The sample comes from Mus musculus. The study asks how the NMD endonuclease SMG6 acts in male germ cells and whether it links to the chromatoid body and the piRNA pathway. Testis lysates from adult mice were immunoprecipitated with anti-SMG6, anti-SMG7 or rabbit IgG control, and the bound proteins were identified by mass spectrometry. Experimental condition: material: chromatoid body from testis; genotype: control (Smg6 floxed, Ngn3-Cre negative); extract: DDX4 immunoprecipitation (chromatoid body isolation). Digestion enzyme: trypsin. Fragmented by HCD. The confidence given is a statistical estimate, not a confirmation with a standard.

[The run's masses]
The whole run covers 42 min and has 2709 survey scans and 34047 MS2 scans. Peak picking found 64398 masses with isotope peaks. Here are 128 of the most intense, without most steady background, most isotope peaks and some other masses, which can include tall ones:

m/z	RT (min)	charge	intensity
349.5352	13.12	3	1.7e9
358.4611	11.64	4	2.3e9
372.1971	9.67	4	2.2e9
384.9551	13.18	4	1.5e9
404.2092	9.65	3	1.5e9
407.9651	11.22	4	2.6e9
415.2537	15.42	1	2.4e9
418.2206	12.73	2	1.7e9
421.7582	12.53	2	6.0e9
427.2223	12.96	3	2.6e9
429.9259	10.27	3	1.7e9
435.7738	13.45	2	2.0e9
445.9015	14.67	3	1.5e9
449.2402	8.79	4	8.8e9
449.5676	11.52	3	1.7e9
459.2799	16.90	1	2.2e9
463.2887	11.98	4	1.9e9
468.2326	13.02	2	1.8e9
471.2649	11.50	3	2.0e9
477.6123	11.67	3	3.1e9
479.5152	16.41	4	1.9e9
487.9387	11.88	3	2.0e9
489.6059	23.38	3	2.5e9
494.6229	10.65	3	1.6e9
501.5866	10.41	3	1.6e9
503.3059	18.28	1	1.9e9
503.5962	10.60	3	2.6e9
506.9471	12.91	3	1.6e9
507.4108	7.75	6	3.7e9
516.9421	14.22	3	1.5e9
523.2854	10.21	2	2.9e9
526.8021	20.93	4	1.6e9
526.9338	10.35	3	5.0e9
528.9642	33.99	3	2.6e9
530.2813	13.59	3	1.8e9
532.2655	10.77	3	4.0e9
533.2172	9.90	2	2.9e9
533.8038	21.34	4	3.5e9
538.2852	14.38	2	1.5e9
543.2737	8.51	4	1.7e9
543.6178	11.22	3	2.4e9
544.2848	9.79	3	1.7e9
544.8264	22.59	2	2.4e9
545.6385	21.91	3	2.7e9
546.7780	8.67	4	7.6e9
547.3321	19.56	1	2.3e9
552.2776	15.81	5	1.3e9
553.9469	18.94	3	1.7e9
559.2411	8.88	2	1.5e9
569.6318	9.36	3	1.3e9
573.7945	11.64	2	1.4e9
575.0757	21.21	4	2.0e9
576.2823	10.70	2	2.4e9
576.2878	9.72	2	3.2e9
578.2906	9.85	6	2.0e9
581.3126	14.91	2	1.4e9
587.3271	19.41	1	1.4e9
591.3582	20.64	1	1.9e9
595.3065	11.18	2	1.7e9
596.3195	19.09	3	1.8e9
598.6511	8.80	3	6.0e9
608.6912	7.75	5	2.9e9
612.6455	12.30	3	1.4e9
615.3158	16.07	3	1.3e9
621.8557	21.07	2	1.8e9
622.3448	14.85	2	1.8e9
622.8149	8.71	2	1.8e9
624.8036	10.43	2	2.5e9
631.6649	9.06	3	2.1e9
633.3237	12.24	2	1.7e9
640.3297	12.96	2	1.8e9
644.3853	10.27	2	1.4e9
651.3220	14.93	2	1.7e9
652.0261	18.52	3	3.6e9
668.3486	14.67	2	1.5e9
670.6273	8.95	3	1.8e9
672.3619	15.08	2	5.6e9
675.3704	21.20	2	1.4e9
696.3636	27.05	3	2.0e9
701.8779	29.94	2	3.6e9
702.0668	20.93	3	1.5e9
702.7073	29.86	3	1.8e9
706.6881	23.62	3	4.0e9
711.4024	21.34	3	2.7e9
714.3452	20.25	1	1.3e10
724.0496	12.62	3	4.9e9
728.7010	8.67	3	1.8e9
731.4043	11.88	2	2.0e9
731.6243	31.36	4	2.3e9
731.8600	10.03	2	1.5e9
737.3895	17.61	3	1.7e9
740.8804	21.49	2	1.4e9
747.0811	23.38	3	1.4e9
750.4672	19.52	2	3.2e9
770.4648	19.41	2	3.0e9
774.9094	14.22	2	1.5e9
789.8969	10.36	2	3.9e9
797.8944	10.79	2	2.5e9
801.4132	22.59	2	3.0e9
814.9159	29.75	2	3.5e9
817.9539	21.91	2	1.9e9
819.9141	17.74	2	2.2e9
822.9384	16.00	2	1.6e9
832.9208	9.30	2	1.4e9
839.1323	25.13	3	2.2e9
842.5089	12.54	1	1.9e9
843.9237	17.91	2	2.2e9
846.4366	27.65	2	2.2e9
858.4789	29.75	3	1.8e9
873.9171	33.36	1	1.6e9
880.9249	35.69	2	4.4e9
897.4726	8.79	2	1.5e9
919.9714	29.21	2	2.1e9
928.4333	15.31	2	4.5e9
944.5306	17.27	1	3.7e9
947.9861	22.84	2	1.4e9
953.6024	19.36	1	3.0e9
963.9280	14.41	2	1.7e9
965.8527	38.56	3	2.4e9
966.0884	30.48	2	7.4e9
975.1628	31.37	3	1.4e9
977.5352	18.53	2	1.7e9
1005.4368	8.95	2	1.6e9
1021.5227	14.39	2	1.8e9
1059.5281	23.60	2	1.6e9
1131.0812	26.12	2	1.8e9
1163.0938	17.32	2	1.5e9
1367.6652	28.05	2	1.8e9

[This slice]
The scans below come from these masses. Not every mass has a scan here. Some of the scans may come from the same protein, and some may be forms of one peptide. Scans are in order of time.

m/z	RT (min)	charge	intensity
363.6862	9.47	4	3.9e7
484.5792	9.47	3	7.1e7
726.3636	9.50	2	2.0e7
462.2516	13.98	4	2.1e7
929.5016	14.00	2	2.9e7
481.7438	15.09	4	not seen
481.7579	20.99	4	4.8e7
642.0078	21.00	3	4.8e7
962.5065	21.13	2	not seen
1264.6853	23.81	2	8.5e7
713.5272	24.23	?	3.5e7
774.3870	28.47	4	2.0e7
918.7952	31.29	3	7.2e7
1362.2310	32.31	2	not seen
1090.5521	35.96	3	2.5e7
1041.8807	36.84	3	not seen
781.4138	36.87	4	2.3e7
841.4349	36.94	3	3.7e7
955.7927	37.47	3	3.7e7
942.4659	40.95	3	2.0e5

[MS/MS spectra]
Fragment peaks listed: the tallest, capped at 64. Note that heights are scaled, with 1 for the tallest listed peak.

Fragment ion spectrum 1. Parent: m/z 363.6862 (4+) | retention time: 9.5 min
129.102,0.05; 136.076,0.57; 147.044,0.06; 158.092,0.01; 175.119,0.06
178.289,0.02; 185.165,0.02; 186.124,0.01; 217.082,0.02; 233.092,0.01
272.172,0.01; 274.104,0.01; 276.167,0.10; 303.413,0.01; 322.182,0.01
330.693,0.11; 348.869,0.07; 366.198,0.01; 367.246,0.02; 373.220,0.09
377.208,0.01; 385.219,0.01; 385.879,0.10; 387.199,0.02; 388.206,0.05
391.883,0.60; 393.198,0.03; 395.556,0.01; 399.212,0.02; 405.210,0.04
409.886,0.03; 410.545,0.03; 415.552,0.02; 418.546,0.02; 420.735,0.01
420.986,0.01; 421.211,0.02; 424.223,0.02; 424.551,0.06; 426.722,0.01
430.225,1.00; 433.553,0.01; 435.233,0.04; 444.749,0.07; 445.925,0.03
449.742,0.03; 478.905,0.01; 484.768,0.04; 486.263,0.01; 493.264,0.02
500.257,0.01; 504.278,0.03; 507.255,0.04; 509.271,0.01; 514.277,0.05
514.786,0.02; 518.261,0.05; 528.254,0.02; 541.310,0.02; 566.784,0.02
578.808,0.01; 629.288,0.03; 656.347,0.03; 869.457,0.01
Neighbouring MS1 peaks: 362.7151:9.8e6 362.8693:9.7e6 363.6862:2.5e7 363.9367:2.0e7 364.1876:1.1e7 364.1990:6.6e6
Fragment assignments: 175.119 -> y1 +R | 276.167 -> y2 +T | 405.210 -> y3 +E | 504.278 -> y4 +V | 330.693 -> y5++ +R | 388.206 -> y6++ +D | 444.749 -> y7++ +I | 348.869 -> y8+++ +R | 391.883 -> y9+++ +E | 430.225 -> y10+++ +D | 158.092 -> y1-NH3 | 387.199 -> y3-H2O | 486.263 -> y4-H2O | 322.182 -> y5-NH3++ | 578.808 -> y9-NH3++ | 385.219 -> int(RID) | 136.076 -> imm. Y
Ranked matches:
* YDERIDRVETR (prob. 0.99)
Source protein: Cytoplasmic dynein 1 heavy chain 1 (Dync1h1, Q9JHU4)

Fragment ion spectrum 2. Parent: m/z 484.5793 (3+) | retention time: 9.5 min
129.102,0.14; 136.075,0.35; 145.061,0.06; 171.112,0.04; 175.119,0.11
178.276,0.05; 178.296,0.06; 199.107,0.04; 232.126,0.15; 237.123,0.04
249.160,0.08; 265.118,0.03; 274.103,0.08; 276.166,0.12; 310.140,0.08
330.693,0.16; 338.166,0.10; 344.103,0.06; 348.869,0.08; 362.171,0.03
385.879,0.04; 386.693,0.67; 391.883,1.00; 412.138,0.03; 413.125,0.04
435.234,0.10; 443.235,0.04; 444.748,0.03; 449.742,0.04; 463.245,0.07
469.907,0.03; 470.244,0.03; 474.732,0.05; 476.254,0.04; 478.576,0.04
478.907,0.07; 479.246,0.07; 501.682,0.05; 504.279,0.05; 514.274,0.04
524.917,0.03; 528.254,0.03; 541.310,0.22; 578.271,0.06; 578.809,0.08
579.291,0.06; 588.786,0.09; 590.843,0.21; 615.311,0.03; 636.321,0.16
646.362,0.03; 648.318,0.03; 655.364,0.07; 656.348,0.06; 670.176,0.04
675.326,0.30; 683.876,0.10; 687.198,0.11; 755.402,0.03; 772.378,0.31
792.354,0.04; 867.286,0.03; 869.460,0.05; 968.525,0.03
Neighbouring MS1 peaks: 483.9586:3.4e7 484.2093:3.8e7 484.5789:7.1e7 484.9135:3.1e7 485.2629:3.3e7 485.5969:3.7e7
The same neutral mass as scan 1, at another charge and at about the same time. Recurring here: that scan's y1, y2, y4, y5++, y7++, y8+++ and y9+++.
Fragment assignments: 175.119 -> y1 +R | 276.166 -> y2 +T | 504.279 -> y4 +VE | 330.693 -> y5++ +R | 444.748 -> y7++ +ID | 348.869 -> y8+++ +R | 391.883 -> y9+++ +E | 792.354 -> b6 | 474.732 -> b7++ +R | 588.786 -> b9++ +VE | 578.809 -> y9-NH3++ | 636.321 -> y10-NH3++ | 478.576 -> precursor-H2O+++ | 478.907 -> precursor-NH3+++ | 136.075 -> imm. Y
Ranked matches:
* YDERIDRVETR (prob. 0.98)
Source protein: Cytoplasmic dynein 1 heavy chain 1 (Dync1h1, Q9JHU4)

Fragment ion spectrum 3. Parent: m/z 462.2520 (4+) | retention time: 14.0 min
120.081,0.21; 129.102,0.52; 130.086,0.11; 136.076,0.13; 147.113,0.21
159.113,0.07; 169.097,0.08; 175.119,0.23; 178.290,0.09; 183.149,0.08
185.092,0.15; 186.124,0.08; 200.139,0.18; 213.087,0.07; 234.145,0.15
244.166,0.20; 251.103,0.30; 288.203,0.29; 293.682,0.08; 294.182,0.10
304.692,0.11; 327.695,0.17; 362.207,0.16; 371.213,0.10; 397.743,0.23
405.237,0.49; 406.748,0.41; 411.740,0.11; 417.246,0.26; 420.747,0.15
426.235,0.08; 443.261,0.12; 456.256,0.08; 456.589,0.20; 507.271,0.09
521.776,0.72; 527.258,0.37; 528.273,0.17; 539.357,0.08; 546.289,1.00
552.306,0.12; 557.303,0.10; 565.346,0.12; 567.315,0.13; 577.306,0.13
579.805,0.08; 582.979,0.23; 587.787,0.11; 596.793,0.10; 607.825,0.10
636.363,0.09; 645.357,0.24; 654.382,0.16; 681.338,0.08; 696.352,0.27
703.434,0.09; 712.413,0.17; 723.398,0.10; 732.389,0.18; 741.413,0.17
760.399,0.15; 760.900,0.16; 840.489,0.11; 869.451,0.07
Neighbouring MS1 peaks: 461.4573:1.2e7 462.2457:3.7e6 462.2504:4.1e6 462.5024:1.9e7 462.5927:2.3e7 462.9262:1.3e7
Fragment assignments: 147.113 -> y1 +K | 234.145 -> y2 +S | 703.434 -> y6 | 840.489 -> y7 +H | 420.747 -> y7++ | 557.303 -> y9++ +SW | 696.352 -> y11++ +YD | 760.399 -> y12++ +K | 507.271 -> y12+++ | 582.979 -> y14+++ +NL | 129.102 -> y1-H2O | 130.086 -> y1-NH3 | 411.740 -> y7-H2O++ | 186.124 -> a2 | 136.076 -> imm. Y | 760.900 -> y12++ isotope
Ranked matches:
* VNLKYDSWHKEVLSK (prob. 0.99)
Source protein: Cytoplasmic dynein 1 heavy chain 1 (Dync1h1, Q9JHU4)

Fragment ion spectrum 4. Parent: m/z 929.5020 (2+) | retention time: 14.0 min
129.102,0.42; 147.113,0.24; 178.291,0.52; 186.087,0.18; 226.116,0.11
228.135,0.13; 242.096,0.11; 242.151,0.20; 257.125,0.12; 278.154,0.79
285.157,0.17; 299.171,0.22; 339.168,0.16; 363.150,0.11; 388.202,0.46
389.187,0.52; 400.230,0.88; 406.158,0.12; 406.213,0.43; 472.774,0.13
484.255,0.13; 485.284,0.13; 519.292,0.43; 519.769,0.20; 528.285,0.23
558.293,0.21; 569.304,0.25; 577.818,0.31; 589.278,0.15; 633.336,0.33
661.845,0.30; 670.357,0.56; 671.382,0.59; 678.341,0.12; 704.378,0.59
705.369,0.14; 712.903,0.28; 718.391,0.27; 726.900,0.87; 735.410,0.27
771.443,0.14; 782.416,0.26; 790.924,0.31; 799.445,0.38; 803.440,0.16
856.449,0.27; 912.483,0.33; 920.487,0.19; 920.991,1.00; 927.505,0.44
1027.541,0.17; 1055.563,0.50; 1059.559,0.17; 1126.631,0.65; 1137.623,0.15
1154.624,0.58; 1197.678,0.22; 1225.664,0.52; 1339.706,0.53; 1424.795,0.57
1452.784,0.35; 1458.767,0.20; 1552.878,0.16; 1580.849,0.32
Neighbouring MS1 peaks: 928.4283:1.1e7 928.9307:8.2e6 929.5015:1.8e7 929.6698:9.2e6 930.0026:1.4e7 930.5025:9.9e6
Fragment assignments: 147.113 -> y1 +K | 278.154 -> y2 +M | 406.213 -> y3 +Q | 519.292 -> y4 +L | 633.336 -> y5 +N | 704.378 -> y6 +A | 803.440 -> y7 +V | 1059.559 -> y9 +QQ | 1458.767 -> y13 | 400.230 -> b3 +RKD | 558.293 -> b5 +SA | 671.382 -> b6 +I | 799.445 -> b7 +Q | 927.505 -> b8 +Q | 1055.563 -> b9 +Q | 528.285 -> b9++ | 1154.624 -> b10 +V | 577.818 -> b10++ | 1225.664 -> b11 +A | 1339.706 -> b12 +N | 670.357 -> b12++ | 1452.784 -> b13 +L | 726.900 -> b13++ | 1580.849 -> b14 +Q | 790.924 -> b14++ | 856.449 -> b15++ +M | 129.102 -> y1-H2O | 388.202 -> y3-H2O | 389.187 -> y3-NH3 | 782.416 -> b7-NH3 | 519.769 -> b9-NH3++ | 569.304 -> b10-NH3++ | 661.845 -> b12-NH3++ | 718.391 -> b13-NH3++ | 771.443 -> a7 | 1126.631 -> a10 | 1424.795 -> a13 | 920.487 -> precursor-H2O++ | 920.991 -> precursor-NH3++ | 186.087 -> int(AN) | 228.135 -> int(QV) | 242.151 -> int(IQ) | 257.125 -> int(QQ) | 285.157 -> int(VAN) | 299.171 -> int(QVA) | 484.255 -> int(QQQV)
Ranked matches:
* RKDSAIQQQVANLQMK (prob. 0.99)
Source protein: Cytoplasmic dynein 1 heavy chain 1 (Dync1h1, Q9JHU4)

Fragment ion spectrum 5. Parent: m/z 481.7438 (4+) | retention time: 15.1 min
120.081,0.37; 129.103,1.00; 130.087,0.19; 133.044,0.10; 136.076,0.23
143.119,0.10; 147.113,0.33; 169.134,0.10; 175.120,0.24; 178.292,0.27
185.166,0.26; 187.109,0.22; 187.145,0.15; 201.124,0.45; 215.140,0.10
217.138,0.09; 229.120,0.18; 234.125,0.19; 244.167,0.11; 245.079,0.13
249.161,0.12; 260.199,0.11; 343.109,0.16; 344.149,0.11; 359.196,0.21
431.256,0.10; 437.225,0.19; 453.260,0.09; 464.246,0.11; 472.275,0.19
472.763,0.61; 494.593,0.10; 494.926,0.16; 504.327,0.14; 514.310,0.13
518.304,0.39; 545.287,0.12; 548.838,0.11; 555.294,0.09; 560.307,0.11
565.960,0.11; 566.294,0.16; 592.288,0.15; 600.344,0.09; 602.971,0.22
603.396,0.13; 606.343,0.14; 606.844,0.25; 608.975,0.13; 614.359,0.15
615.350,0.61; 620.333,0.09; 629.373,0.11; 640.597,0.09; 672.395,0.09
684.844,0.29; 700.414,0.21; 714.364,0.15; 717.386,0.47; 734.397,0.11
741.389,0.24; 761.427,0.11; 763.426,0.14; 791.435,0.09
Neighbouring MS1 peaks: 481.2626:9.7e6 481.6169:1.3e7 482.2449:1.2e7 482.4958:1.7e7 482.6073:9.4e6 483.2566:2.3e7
Fragment assignments: 147.113 -> y1 +K | 560.307 -> y5 | 592.288 -> y10++ | 684.844 -> y12++ +GK | 741.389 -> y13++ +L | 494.593 -> y13+++ | 565.960 -> y15+++ +DV | 608.975 -> y16+++ +E | 229.120 -> b2 +VE | 344.149 -> b3 +D | 129.103 -> y1-H2O | 130.087 -> y1-NH3 | 201.124 -> a2 | 494.926 -> y13+++ isotope | 566.294 -> y15+++ isotope
Ranked matches:
* VEDVLGKGWENHVEGQK (prob. 0.99)
Source protein: Cytoplasmic dynein 1 heavy chain 1 (Dync1h1, Q9JHU4)

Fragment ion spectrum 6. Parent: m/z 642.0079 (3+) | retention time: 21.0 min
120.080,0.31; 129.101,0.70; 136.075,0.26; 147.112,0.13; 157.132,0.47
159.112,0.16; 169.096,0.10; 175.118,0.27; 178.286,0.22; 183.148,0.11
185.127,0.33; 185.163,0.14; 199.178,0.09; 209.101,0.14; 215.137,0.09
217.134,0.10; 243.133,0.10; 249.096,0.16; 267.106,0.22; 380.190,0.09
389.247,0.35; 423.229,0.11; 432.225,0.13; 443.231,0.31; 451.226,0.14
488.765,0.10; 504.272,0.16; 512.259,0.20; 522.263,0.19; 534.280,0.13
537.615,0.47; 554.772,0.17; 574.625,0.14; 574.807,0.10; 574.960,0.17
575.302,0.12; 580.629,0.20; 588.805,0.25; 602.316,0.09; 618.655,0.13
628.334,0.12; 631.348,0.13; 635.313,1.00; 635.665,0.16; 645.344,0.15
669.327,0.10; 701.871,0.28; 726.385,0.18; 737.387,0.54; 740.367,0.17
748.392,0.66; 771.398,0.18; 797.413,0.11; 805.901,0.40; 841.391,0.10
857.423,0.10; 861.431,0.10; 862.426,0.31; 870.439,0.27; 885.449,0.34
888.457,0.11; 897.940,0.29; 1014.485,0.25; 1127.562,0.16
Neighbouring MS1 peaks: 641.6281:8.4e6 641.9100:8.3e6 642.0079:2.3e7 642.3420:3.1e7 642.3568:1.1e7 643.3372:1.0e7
Fragment assignments: 175.118 -> y1 +R | 389.247 -> y3 +LT | 504.272 -> y4 +D | 635.313 -> y5 +M | 748.392 -> y6 +I | 885.449 -> y7 +H | 443.231 -> y7++ | 1014.485 -> y8 +E | 1127.562 -> y9 +L | 628.334 -> y10++ +K | 701.871 -> y11++ +F | 737.387 -> y12++ +A | 537.615 -> y13+++ +H | 870.439 -> y14++ +E | 580.629 -> y14+++ | 185.127 -> b2 +AL | 451.226 -> b4 +EH | 522.263 -> b5 +A | 669.327 -> b6 +F | 588.805 -> b10++ | 645.344 -> b11++ +I | 797.413 -> y13-NH3++ | 861.431 -> y14-H2O++ | 157.132 -> a2 | 423.229 -> a4 | 209.101 -> int(HA) | 215.137 -> int(LT) | 243.133 -> int(LE) | 249.096 -> int(EH-H2O) | 267.106 -> int(EH) | 380.190 -> int(LEH) | 120.080 -> imm. F
Ranked matches:
* ALEHAFKLEHIMDLTR (prob. 0.99)
Source protein: Cytoplasmic dynein 1 heavy chain 1 (Dync1h1, Q9JHU4)

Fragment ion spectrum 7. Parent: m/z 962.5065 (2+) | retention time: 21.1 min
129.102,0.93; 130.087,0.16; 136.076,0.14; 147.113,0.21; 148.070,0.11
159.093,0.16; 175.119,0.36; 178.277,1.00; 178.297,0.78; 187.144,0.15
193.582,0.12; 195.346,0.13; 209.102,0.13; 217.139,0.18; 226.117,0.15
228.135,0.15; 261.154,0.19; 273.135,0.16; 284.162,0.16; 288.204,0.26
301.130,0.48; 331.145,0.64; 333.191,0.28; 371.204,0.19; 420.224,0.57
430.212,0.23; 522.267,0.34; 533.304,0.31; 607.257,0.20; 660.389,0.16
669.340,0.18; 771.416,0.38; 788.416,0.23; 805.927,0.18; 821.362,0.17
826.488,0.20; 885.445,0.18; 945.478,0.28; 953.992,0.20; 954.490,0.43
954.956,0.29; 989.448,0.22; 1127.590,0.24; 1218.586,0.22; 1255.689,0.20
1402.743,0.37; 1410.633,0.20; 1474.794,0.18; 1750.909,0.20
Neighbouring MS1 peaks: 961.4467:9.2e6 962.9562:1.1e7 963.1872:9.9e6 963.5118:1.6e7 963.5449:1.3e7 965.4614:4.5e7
Same neutral mass as scan 6, in a different charge state and at about the same time. Shared peaks include that scan's b5, b6, y1 and y7.
Fragment assignments: 175.119 -> y1 +R | 885.445 -> y7 | 1127.590 -> y9 +LE | 1255.689 -> y10 +K | 1402.743 -> y11 +F | 805.927 -> y13++ +HA | 522.267 -> b5 | 669.340 -> b6 +F | 953.992 -> precursor-NH3++ | 954.490 -> precursor-NH3++ isotope
Ranked matches:
* ALEHAFKLEHIMDLTR (prob. 0.90)
Source protein: Cytoplasmic dynein 1 heavy chain 1 (Dync1h1, Q9JHU4)

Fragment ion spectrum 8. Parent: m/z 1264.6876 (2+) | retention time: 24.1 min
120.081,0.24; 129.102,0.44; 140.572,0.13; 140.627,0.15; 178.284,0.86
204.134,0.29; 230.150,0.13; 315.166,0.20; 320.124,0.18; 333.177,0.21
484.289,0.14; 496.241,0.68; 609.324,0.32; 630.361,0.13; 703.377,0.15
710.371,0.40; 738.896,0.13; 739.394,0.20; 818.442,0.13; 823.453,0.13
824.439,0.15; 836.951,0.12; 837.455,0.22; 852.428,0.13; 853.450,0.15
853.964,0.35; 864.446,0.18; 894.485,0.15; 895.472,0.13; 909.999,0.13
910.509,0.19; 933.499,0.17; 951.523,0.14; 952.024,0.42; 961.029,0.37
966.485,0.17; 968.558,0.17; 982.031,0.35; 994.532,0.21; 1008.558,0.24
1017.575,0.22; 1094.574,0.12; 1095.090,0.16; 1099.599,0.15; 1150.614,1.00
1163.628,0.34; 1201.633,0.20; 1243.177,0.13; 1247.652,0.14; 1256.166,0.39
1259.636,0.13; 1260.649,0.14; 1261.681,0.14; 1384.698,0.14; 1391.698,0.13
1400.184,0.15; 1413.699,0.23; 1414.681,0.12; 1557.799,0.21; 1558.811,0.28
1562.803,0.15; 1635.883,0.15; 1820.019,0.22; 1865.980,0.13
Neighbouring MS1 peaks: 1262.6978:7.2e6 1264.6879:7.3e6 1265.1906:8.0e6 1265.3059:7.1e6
Fragment assignments: 204.134 -> y2 +GK | 333.177 -> y3 +E | 496.241 -> y4 +Y | 609.324 -> y5 +I | 710.371 -> y6 +T | 823.453 -> y7 +L | 894.485 -> y8 +A | 230.150 -> b2 +TK | 853.450 -> b16++ | 909.999 -> b17++ +L | 129.102 -> y1-H2O | 315.166 -> y3-H2O | 951.523 -> b18-H2O++ | 952.024 -> b18-NH3++ | 1008.558 -> b19-NH3++ | 1256.166 -> precursor-NH3++
Ranked matches:
* TKPVTGNLRPEEALQALTIYEGK (prob. 0.90)
Source protein: Cytoplasmic dynein 1 heavy chain 1 (Dync1h1, Q9JHU4)

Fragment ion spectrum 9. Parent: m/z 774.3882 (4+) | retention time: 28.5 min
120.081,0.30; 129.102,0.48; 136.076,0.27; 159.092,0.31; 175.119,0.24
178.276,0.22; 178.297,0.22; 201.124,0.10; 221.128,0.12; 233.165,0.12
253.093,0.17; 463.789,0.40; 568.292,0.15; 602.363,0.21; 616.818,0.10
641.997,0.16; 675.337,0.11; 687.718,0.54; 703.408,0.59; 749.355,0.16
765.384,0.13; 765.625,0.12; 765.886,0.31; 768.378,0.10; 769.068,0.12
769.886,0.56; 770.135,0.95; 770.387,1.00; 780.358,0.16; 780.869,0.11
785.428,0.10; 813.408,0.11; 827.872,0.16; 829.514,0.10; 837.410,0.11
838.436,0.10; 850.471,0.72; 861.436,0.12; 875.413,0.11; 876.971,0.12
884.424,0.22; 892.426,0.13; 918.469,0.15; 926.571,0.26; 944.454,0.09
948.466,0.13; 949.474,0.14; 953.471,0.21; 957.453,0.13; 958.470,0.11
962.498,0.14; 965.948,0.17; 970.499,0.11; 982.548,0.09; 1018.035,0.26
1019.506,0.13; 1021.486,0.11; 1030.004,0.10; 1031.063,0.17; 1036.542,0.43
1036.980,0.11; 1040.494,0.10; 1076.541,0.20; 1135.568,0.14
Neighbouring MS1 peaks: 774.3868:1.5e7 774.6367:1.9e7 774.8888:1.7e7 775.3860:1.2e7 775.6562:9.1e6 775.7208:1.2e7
Fragment assignments: 175.119 -> y1 +R | 602.363 -> y5 | 703.408 -> y6 +T | 850.471 -> y7 +F | 1036.542 -> y8 +W | 785.428 -> y12++ | 918.469 -> y14++ +HE | 1019.506 -> y16++ +DS | 813.408 -> b8 | 944.454 -> b9 +M | 827.872 -> b15++ | 884.424 -> b16++ +L | 965.948 -> b17++ +Y | 1030.004 -> b18++ +K | 953.471 -> y15-NH3++ | 1040.494 -> b10-NH3 | 875.413 -> b16-H2O++ | 1021.486 -> b18-NH3++ | 769.886 -> precursor-H2O++++ | 770.135 -> precursor-NH3++++ | 120.081 -> imm. F | 136.076 -> imm. Y | 159.092 -> imm. W | 770.387 -> precursor-NH3++++ isotope
Ranked matches:
* EGAQKEGLMLDSHEELYKWFTSQVIR (prob. 0.99)
Source protein: Cytoplasmic dynein 1 heavy chain 1 (Dync1h1, Q9JHU4)

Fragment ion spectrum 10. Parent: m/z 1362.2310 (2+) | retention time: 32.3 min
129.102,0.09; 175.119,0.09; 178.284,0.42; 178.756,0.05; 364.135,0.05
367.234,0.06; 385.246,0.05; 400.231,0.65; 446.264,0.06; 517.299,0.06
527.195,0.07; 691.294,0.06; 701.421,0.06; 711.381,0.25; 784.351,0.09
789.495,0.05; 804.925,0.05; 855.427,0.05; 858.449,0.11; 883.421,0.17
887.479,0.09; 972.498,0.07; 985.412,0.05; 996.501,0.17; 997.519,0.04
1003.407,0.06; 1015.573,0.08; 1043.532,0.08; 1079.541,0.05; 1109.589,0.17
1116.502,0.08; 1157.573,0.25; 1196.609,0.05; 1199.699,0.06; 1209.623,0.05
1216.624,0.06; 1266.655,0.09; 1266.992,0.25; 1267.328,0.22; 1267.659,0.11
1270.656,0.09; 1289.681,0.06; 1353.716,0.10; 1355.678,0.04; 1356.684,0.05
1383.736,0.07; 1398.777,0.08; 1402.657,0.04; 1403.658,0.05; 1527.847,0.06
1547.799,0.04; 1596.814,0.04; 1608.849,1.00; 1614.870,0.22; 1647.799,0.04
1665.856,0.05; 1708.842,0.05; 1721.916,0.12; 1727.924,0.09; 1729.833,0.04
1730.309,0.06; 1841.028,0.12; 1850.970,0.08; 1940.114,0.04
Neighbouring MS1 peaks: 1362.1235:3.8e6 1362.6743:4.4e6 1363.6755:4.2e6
Fragment assignments: 446.264 -> y4 | 517.299 -> y5 +A | 701.421 -> y7 +LA | 887.479 -> y9 +AD | 1015.573 -> y10 +K | 1199.699 -> y12 +AI | 1398.777 -> y14 +AQ | 1527.847 -> y15 +E | 1614.870 -> y16 +S | 1727.924 -> y17 +I | 1841.028 -> y18 +L | 1940.114 -> y19 +V | 784.351 -> b6 | 883.421 -> b7 +V | 996.501 -> b8 +L | 1109.589 -> b9 +I | 1196.609 -> b10 +S | 129.102 -> y1-H2O | 855.427 -> a7 | 1353.716 -> precursor-NH3++
Ranked matches:
* YKEEYAVLISEAQAIKADLAAVEAK (prob. 0.99)
Source protein: Cytoplasmic dynein 1 heavy chain 1 (Dync1h1, Q9JHU4)

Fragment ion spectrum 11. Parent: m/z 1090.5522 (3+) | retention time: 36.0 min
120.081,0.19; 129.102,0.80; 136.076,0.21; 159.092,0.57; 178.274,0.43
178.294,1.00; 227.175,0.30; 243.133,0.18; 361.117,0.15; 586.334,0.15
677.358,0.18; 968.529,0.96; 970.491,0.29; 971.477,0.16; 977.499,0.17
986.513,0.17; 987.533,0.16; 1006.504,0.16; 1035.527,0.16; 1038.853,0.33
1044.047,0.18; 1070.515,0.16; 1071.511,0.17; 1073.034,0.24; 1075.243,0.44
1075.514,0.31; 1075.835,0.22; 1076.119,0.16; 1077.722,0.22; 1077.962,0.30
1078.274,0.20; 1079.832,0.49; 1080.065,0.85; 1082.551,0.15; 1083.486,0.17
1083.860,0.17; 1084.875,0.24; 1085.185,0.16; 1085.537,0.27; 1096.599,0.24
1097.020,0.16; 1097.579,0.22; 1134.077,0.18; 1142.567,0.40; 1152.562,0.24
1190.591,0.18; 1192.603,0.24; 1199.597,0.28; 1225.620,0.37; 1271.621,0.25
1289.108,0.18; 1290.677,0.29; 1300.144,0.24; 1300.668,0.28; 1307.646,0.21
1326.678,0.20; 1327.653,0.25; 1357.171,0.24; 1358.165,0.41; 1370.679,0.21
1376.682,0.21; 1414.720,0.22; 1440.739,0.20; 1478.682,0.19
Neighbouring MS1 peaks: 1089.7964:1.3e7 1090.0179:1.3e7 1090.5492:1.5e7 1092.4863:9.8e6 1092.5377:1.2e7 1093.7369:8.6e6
Fragment assignments: 586.334 -> y5 | 968.529 -> y8 +PWV | 1096.599 -> y9 +Q | 1225.620 -> y10 +E | 677.358 -> y11++ +K | 1142.567 -> y18++ | 986.513 -> b9 | 1290.677 -> y21-H2O++ | 129.102 -> a2 | 1084.875 -> precursor-NH3+++ | 159.092 -> imm. W
Ranked matches:
* GVWSELSKVWEQIDQMKEQPWVSVQPR (prob. 0.60)
Source protein: Cytoplasmic dynein 1 heavy chain 1 (Dync1h1, Q9JHU4), if the peptide is right

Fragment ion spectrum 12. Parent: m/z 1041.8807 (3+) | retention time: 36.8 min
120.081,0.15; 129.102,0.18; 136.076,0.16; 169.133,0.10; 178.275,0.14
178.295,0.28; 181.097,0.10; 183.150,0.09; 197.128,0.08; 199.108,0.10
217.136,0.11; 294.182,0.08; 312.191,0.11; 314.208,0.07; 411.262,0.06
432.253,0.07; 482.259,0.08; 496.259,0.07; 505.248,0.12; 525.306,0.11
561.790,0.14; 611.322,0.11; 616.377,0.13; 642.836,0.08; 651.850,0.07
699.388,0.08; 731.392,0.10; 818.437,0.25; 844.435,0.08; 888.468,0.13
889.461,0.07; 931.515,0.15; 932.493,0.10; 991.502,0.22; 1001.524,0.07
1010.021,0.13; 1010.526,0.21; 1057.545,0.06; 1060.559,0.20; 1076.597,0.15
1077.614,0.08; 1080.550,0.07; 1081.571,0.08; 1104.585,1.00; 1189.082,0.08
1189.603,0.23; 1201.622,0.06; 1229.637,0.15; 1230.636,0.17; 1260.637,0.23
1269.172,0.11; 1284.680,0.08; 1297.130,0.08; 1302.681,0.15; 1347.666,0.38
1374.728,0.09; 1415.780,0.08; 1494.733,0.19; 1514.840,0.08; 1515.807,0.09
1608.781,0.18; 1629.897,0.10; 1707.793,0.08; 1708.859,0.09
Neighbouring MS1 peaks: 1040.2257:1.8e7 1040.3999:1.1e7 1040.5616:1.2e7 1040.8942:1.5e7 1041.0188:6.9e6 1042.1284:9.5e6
Fragment assignments: 432.253 -> y3 +REK | 616.377 -> y5 +AI | 731.392 -> y6 +D | 818.437 -> y7 +S | 931.515 -> y8 +I | 1060.559 -> y9 +E | 1189.603 -> y10 +E | 1260.637 -> y11 +A | 1347.666 -> y12 +S | 1494.733 -> y13 +F | 1608.781 -> y14 +N | 1010.021 -> y18++ | 314.208 -> b3 +SII | 844.435 -> b7 | 991.502 -> b8 +F | 496.259 -> b8++ | 1104.585 -> b9 +I | 1201.622 -> b10 +P | 1302.681 -> b11 +T | 651.850 -> b11++ | 1415.780 -> b12 +I | 1514.840 -> b13 +V | 888.468 -> b15++ +NF | 129.102 -> y1-H2O | 1001.524 -> y18-NH3++ | 1057.545 -> y19-H2O++ | 1284.680 -> b11-H2O | 642.836 -> b11-H2O++ | 699.388 -> b12-H2O++ | 181.097 -> int(PT-H2O) | 199.108 -> int(PT) | 294.182 -> int(IPT-H2O) | 312.191 -> int(IPT) | 411.262 -> int(PTIV) | 120.081 -> imm. F | 1010.526 -> y18++ isotope
Ranked matches:
* SIIMRENFIPTIVNFSAEEISDAIREK selected as M+1 (prob. 0.99)
Source protein: Cytoplasmic dynein 1 heavy chain 1 (Dync1h1, Q9JHU4)

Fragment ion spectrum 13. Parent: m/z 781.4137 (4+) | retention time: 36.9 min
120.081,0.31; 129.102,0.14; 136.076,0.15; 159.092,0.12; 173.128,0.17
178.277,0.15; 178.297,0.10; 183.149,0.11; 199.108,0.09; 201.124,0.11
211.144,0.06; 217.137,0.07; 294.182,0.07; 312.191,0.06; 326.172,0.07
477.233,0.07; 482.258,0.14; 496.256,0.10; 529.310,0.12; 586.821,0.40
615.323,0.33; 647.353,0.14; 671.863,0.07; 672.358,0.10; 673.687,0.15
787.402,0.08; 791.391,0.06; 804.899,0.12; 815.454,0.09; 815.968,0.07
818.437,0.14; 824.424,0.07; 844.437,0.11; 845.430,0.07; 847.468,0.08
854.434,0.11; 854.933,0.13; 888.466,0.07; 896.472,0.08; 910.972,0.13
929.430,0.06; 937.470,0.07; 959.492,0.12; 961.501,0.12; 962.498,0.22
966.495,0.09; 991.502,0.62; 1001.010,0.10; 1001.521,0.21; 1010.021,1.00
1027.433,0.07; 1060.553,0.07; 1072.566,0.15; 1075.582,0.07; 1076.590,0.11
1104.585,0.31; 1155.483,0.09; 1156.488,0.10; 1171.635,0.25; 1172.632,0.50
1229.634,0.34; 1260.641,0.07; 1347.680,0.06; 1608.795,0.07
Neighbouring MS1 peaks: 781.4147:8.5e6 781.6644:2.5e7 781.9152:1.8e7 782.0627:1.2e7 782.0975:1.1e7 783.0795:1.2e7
Fragment assignments: 818.437 -> y7 | 1060.553 -> y9 +EI | 1260.641 -> y11 +AE | 1347.680 -> y12 +S | 1608.795 -> y14 +NF | 804.899 -> y14++ | 854.434 -> y15++ +V | 910.972 -> y16++ +I | 961.501 -> y17++ +T | 1010.021 -> y18++ +P | 673.687 -> y18+++ | 201.124 -> b2 +SI | 844.437 -> b7 | 991.502 -> b8 +F | 496.256 -> b8++ | 1104.585 -> b9 +I | 888.466 -> b15++ | 129.102 -> y1-H2O | 845.430 -> y15-H2O++ | 1001.010 -> y18-H2O++ | 1001.521 -> y18-NH3++ | 173.128 -> a2 | 1076.590 -> a9 | 183.149 -> int(IP-CO) | 199.108 -> int(PT) | 211.144 -> int(IP) | 294.182 -> int(IPT-H2O) | 312.191 -> int(IPT) | 120.081 -> imm. F | 854.933 -> y15++ isotope
Ranked matches:
* SIIMRENFIPTIVNFSAEEISDAIREK (prob. 0.90)
Source protein: Cytoplasmic dynein 1 heavy chain 1 (Dync1h1, Q9JHU4)

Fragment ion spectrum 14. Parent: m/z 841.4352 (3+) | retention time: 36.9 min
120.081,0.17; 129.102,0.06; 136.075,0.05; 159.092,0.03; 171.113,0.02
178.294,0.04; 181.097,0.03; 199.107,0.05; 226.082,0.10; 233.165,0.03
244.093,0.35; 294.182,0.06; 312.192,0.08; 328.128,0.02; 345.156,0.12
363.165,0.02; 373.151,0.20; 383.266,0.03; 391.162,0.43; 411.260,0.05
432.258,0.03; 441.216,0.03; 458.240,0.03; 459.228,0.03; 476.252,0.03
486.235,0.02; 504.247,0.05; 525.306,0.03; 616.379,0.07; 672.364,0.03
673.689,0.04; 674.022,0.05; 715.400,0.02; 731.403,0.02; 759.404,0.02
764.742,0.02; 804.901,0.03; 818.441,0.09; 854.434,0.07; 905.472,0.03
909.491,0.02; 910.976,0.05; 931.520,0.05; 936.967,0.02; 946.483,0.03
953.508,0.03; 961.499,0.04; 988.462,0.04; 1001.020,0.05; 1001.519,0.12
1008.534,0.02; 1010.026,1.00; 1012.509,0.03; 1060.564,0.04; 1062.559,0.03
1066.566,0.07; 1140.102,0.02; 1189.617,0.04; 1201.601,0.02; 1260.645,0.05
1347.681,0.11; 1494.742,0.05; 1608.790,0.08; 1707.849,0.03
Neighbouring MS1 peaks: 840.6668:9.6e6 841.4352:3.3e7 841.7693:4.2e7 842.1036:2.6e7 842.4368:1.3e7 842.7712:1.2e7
Compared with scan 13, the neutral mass is about 600.34 Da lighter. Shared peaks include scan 13's y11, y12, y14, y14++, y15++, y16++, y17++ and y18++. Shifted by that mass: scan 13's b7 to 244.093 (b2 here), b8 to 391.162 (b3 here), b9 to 504.247 (b4 here).
Fragment assignments: 432.258 -> y3 +REK | 616.379 -> y5 +AI | 731.403 -> y6 +D | 818.441 -> y7 +S | 931.520 -> y8 +I | 1060.564 -> y9 +E | 1189.617 -> y10 +E | 1260.645 -> y11 +A | 1347.681 -> y12 +S | 1494.742 -> y13 +F | 1608.790 -> y14 +N | 804.901 -> y14++ | 1707.849 -> y15 +V | 854.434 -> y15++ | 910.976 -> y16++ +I | 961.499 -> y17++ +T | 1010.026 -> y18++ +P | 1066.566 -> y19++ +I | 1140.102 -> y20++ +F | 244.093 -> b2 +EN | 391.162 -> b3 +F | 504.247 -> b4 +I | 129.102 -> y1-H2O | 1001.020 -> y18-H2O++ | 1001.519 -> y18-NH3++ | 226.082 -> b2-H2O | 373.151 -> b3-H2O | 486.235 -> b4-H2O | 363.165 -> a3 | 476.252 -> a4 | 171.113 -> int(PT-CO) | 181.097 -> int(PT-H2O) | 199.107 -> int(PT) | 294.182 -> int(IPT-H2O) | 312.192 -> int(IPT) | 411.260 -> int(PTIV) | 525.306 -> int(PTIVN) | 120.081 -> imm. F
Ranked matches:
* ENFIPTIVNFSAEEISDAIREK (prob. 0.90)
Source protein: Cytoplasmic dynein 1 heavy chain 1 (Dync1h1, Q9JHU4)

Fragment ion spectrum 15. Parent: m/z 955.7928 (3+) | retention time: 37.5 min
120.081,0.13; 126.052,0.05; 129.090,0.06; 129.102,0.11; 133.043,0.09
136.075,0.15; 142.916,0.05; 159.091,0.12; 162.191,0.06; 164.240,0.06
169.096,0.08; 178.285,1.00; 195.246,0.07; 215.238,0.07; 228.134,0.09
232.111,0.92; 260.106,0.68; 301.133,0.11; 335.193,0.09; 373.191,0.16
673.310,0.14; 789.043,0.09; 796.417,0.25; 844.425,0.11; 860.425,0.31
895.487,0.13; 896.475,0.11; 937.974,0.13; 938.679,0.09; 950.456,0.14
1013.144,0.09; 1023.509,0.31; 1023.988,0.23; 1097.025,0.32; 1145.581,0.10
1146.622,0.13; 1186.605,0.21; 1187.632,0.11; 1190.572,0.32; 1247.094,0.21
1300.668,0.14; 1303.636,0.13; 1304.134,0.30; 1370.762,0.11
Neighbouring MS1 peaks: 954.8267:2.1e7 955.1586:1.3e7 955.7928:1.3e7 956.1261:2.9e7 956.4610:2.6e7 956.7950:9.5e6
Fragment assignments: 335.193 -> y3 +TSK | 796.417 -> y7 | 895.487 -> y8 +V | 1186.605 -> y10 +YQ | 844.425 -> y15++ | 1097.025 -> y19++ | 1247.094 -> y21++ +NW | 1303.636 -> y22++ +L | 260.106 -> b2 +C(+57.02)V | 373.191 -> b3 +L | 673.310 -> b5 +NW | 129.102 -> y1-H2O | 133.043 -> a1 | 232.111 -> a2 | 228.134 -> int(LN) | 120.081 -> imm. F | 136.075 -> imm. Y | 159.091 -> imm. W | 1304.134 -> y22++ isotope
Ranked matches:
* C(+57.02)VLNWFGDWSTEALYQVGKEFTSK (prob. 0.90)
Source protein: Cytoplasmic dynein 1 heavy chain 1 (Dync1h1, Q9JHU4)

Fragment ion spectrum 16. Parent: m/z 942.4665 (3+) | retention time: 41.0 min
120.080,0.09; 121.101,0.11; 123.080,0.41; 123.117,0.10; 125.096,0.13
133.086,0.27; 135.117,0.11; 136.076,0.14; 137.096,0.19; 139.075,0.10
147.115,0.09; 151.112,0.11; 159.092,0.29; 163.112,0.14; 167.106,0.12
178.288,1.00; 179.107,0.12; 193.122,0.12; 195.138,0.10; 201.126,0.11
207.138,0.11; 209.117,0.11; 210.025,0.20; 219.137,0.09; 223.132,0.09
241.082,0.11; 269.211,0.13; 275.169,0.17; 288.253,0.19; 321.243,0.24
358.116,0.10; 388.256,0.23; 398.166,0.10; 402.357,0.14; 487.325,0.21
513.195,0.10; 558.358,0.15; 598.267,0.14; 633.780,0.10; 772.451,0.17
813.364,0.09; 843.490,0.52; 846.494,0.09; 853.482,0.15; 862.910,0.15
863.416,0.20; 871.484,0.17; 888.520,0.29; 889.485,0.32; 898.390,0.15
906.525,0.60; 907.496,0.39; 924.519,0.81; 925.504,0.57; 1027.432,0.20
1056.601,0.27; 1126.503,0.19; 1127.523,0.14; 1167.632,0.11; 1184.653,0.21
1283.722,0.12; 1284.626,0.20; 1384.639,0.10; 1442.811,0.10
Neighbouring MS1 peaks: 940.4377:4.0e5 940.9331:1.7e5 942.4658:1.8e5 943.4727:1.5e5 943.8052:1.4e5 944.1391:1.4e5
Fragment assignments: 147.115 -> y1 +K | 275.169 -> y2 +Q | 388.256 -> y3 +L | 487.325 -> y4 +V | 558.358 -> y5 +A | 772.451 -> y7 +DV | 843.490 -> y8 +A | 1056.601 -> y10 +NV | 1184.653 -> y11 +Q | 1283.722 -> y12 +V | 1167.632 -> y11-NH3 | 241.082 -> b2-H2O
Ranked matches:
* (+42.01)-SEPGGGEDGSAGLEVSAVQNVADVAVLQK (prob. 0.90)
Source protein: Cytoplasmic dynein 1 heavy chain 1 (Dync1h1, Q9JHU4)

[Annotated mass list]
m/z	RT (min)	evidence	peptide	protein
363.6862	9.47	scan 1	YDERIDRVETR	Dync1h1
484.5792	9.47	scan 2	YDERIDRVETR	Dync1h1
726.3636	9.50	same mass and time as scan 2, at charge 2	YDERIDRVETR	Dync1h1
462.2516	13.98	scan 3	VNLKYDSWHKEVLSK	Dync1h1
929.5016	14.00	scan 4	RKDSAIQQQVANLQMK	Dync1h1
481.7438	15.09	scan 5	VEDVLGKGWENHVEGQK	Dync1h1
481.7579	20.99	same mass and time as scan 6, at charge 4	ALEHAFKLEHIMDLTR	Dync1h1
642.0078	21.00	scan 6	ALEHAFKLEHIMDLTR	Dync1h1
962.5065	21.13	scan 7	ALEHAFKLEHIMDLTR	Dync1h1
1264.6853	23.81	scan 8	TKPVTGNLRPEEALQALTIYEGK	Dync1h1
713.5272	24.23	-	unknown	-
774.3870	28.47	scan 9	EGAQKEGLMLDSHEELYKWFTSQVIR	Dync1h1
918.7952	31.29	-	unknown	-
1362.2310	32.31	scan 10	YKEEYAVLISEAQAIKADLAAVEAK	Dync1h1
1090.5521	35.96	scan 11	GVWSELSKVWEQIDQMKEQPWVSVQPR (uncertain)	Dync1h1, if the peptide is right
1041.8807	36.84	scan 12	SIIMRENFIPTIVNFSAEEISDAIREK selected as M+1	Dync1h1
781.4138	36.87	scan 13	SIIMRENFIPTIVNFSAEEISDAIREK	Dync1h1
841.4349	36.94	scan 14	ENFIPTIVNFSAEEISDAIREK	Dync1h1
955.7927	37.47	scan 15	C(+57.02)VLNWFGDWSTEALYQVGKEFTSK	Dync1h1
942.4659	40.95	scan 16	(+42.01)-SEPGGGEDGSAGLEVSAVQNVADVAVLQK	Dync1h1

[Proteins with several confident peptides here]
- Scans 1, 2, 3, 4, 5, 6, 7, 8, 9, 10, 12, 13, 14, 15 and 16: 12 peptides of Cytoplasmic dynein 1 heavy chain 1 (Dync1h1, Q9JHU4). These scans cover residues 2-30, 551-561, 663-679, 1114-1128, 1225-1240, 1262-1284, 2434-2449, 3033-3058, 3087-3110, 3338-3364 and 3445-3469 of its 4644 residues. Scan 11 may belong here too.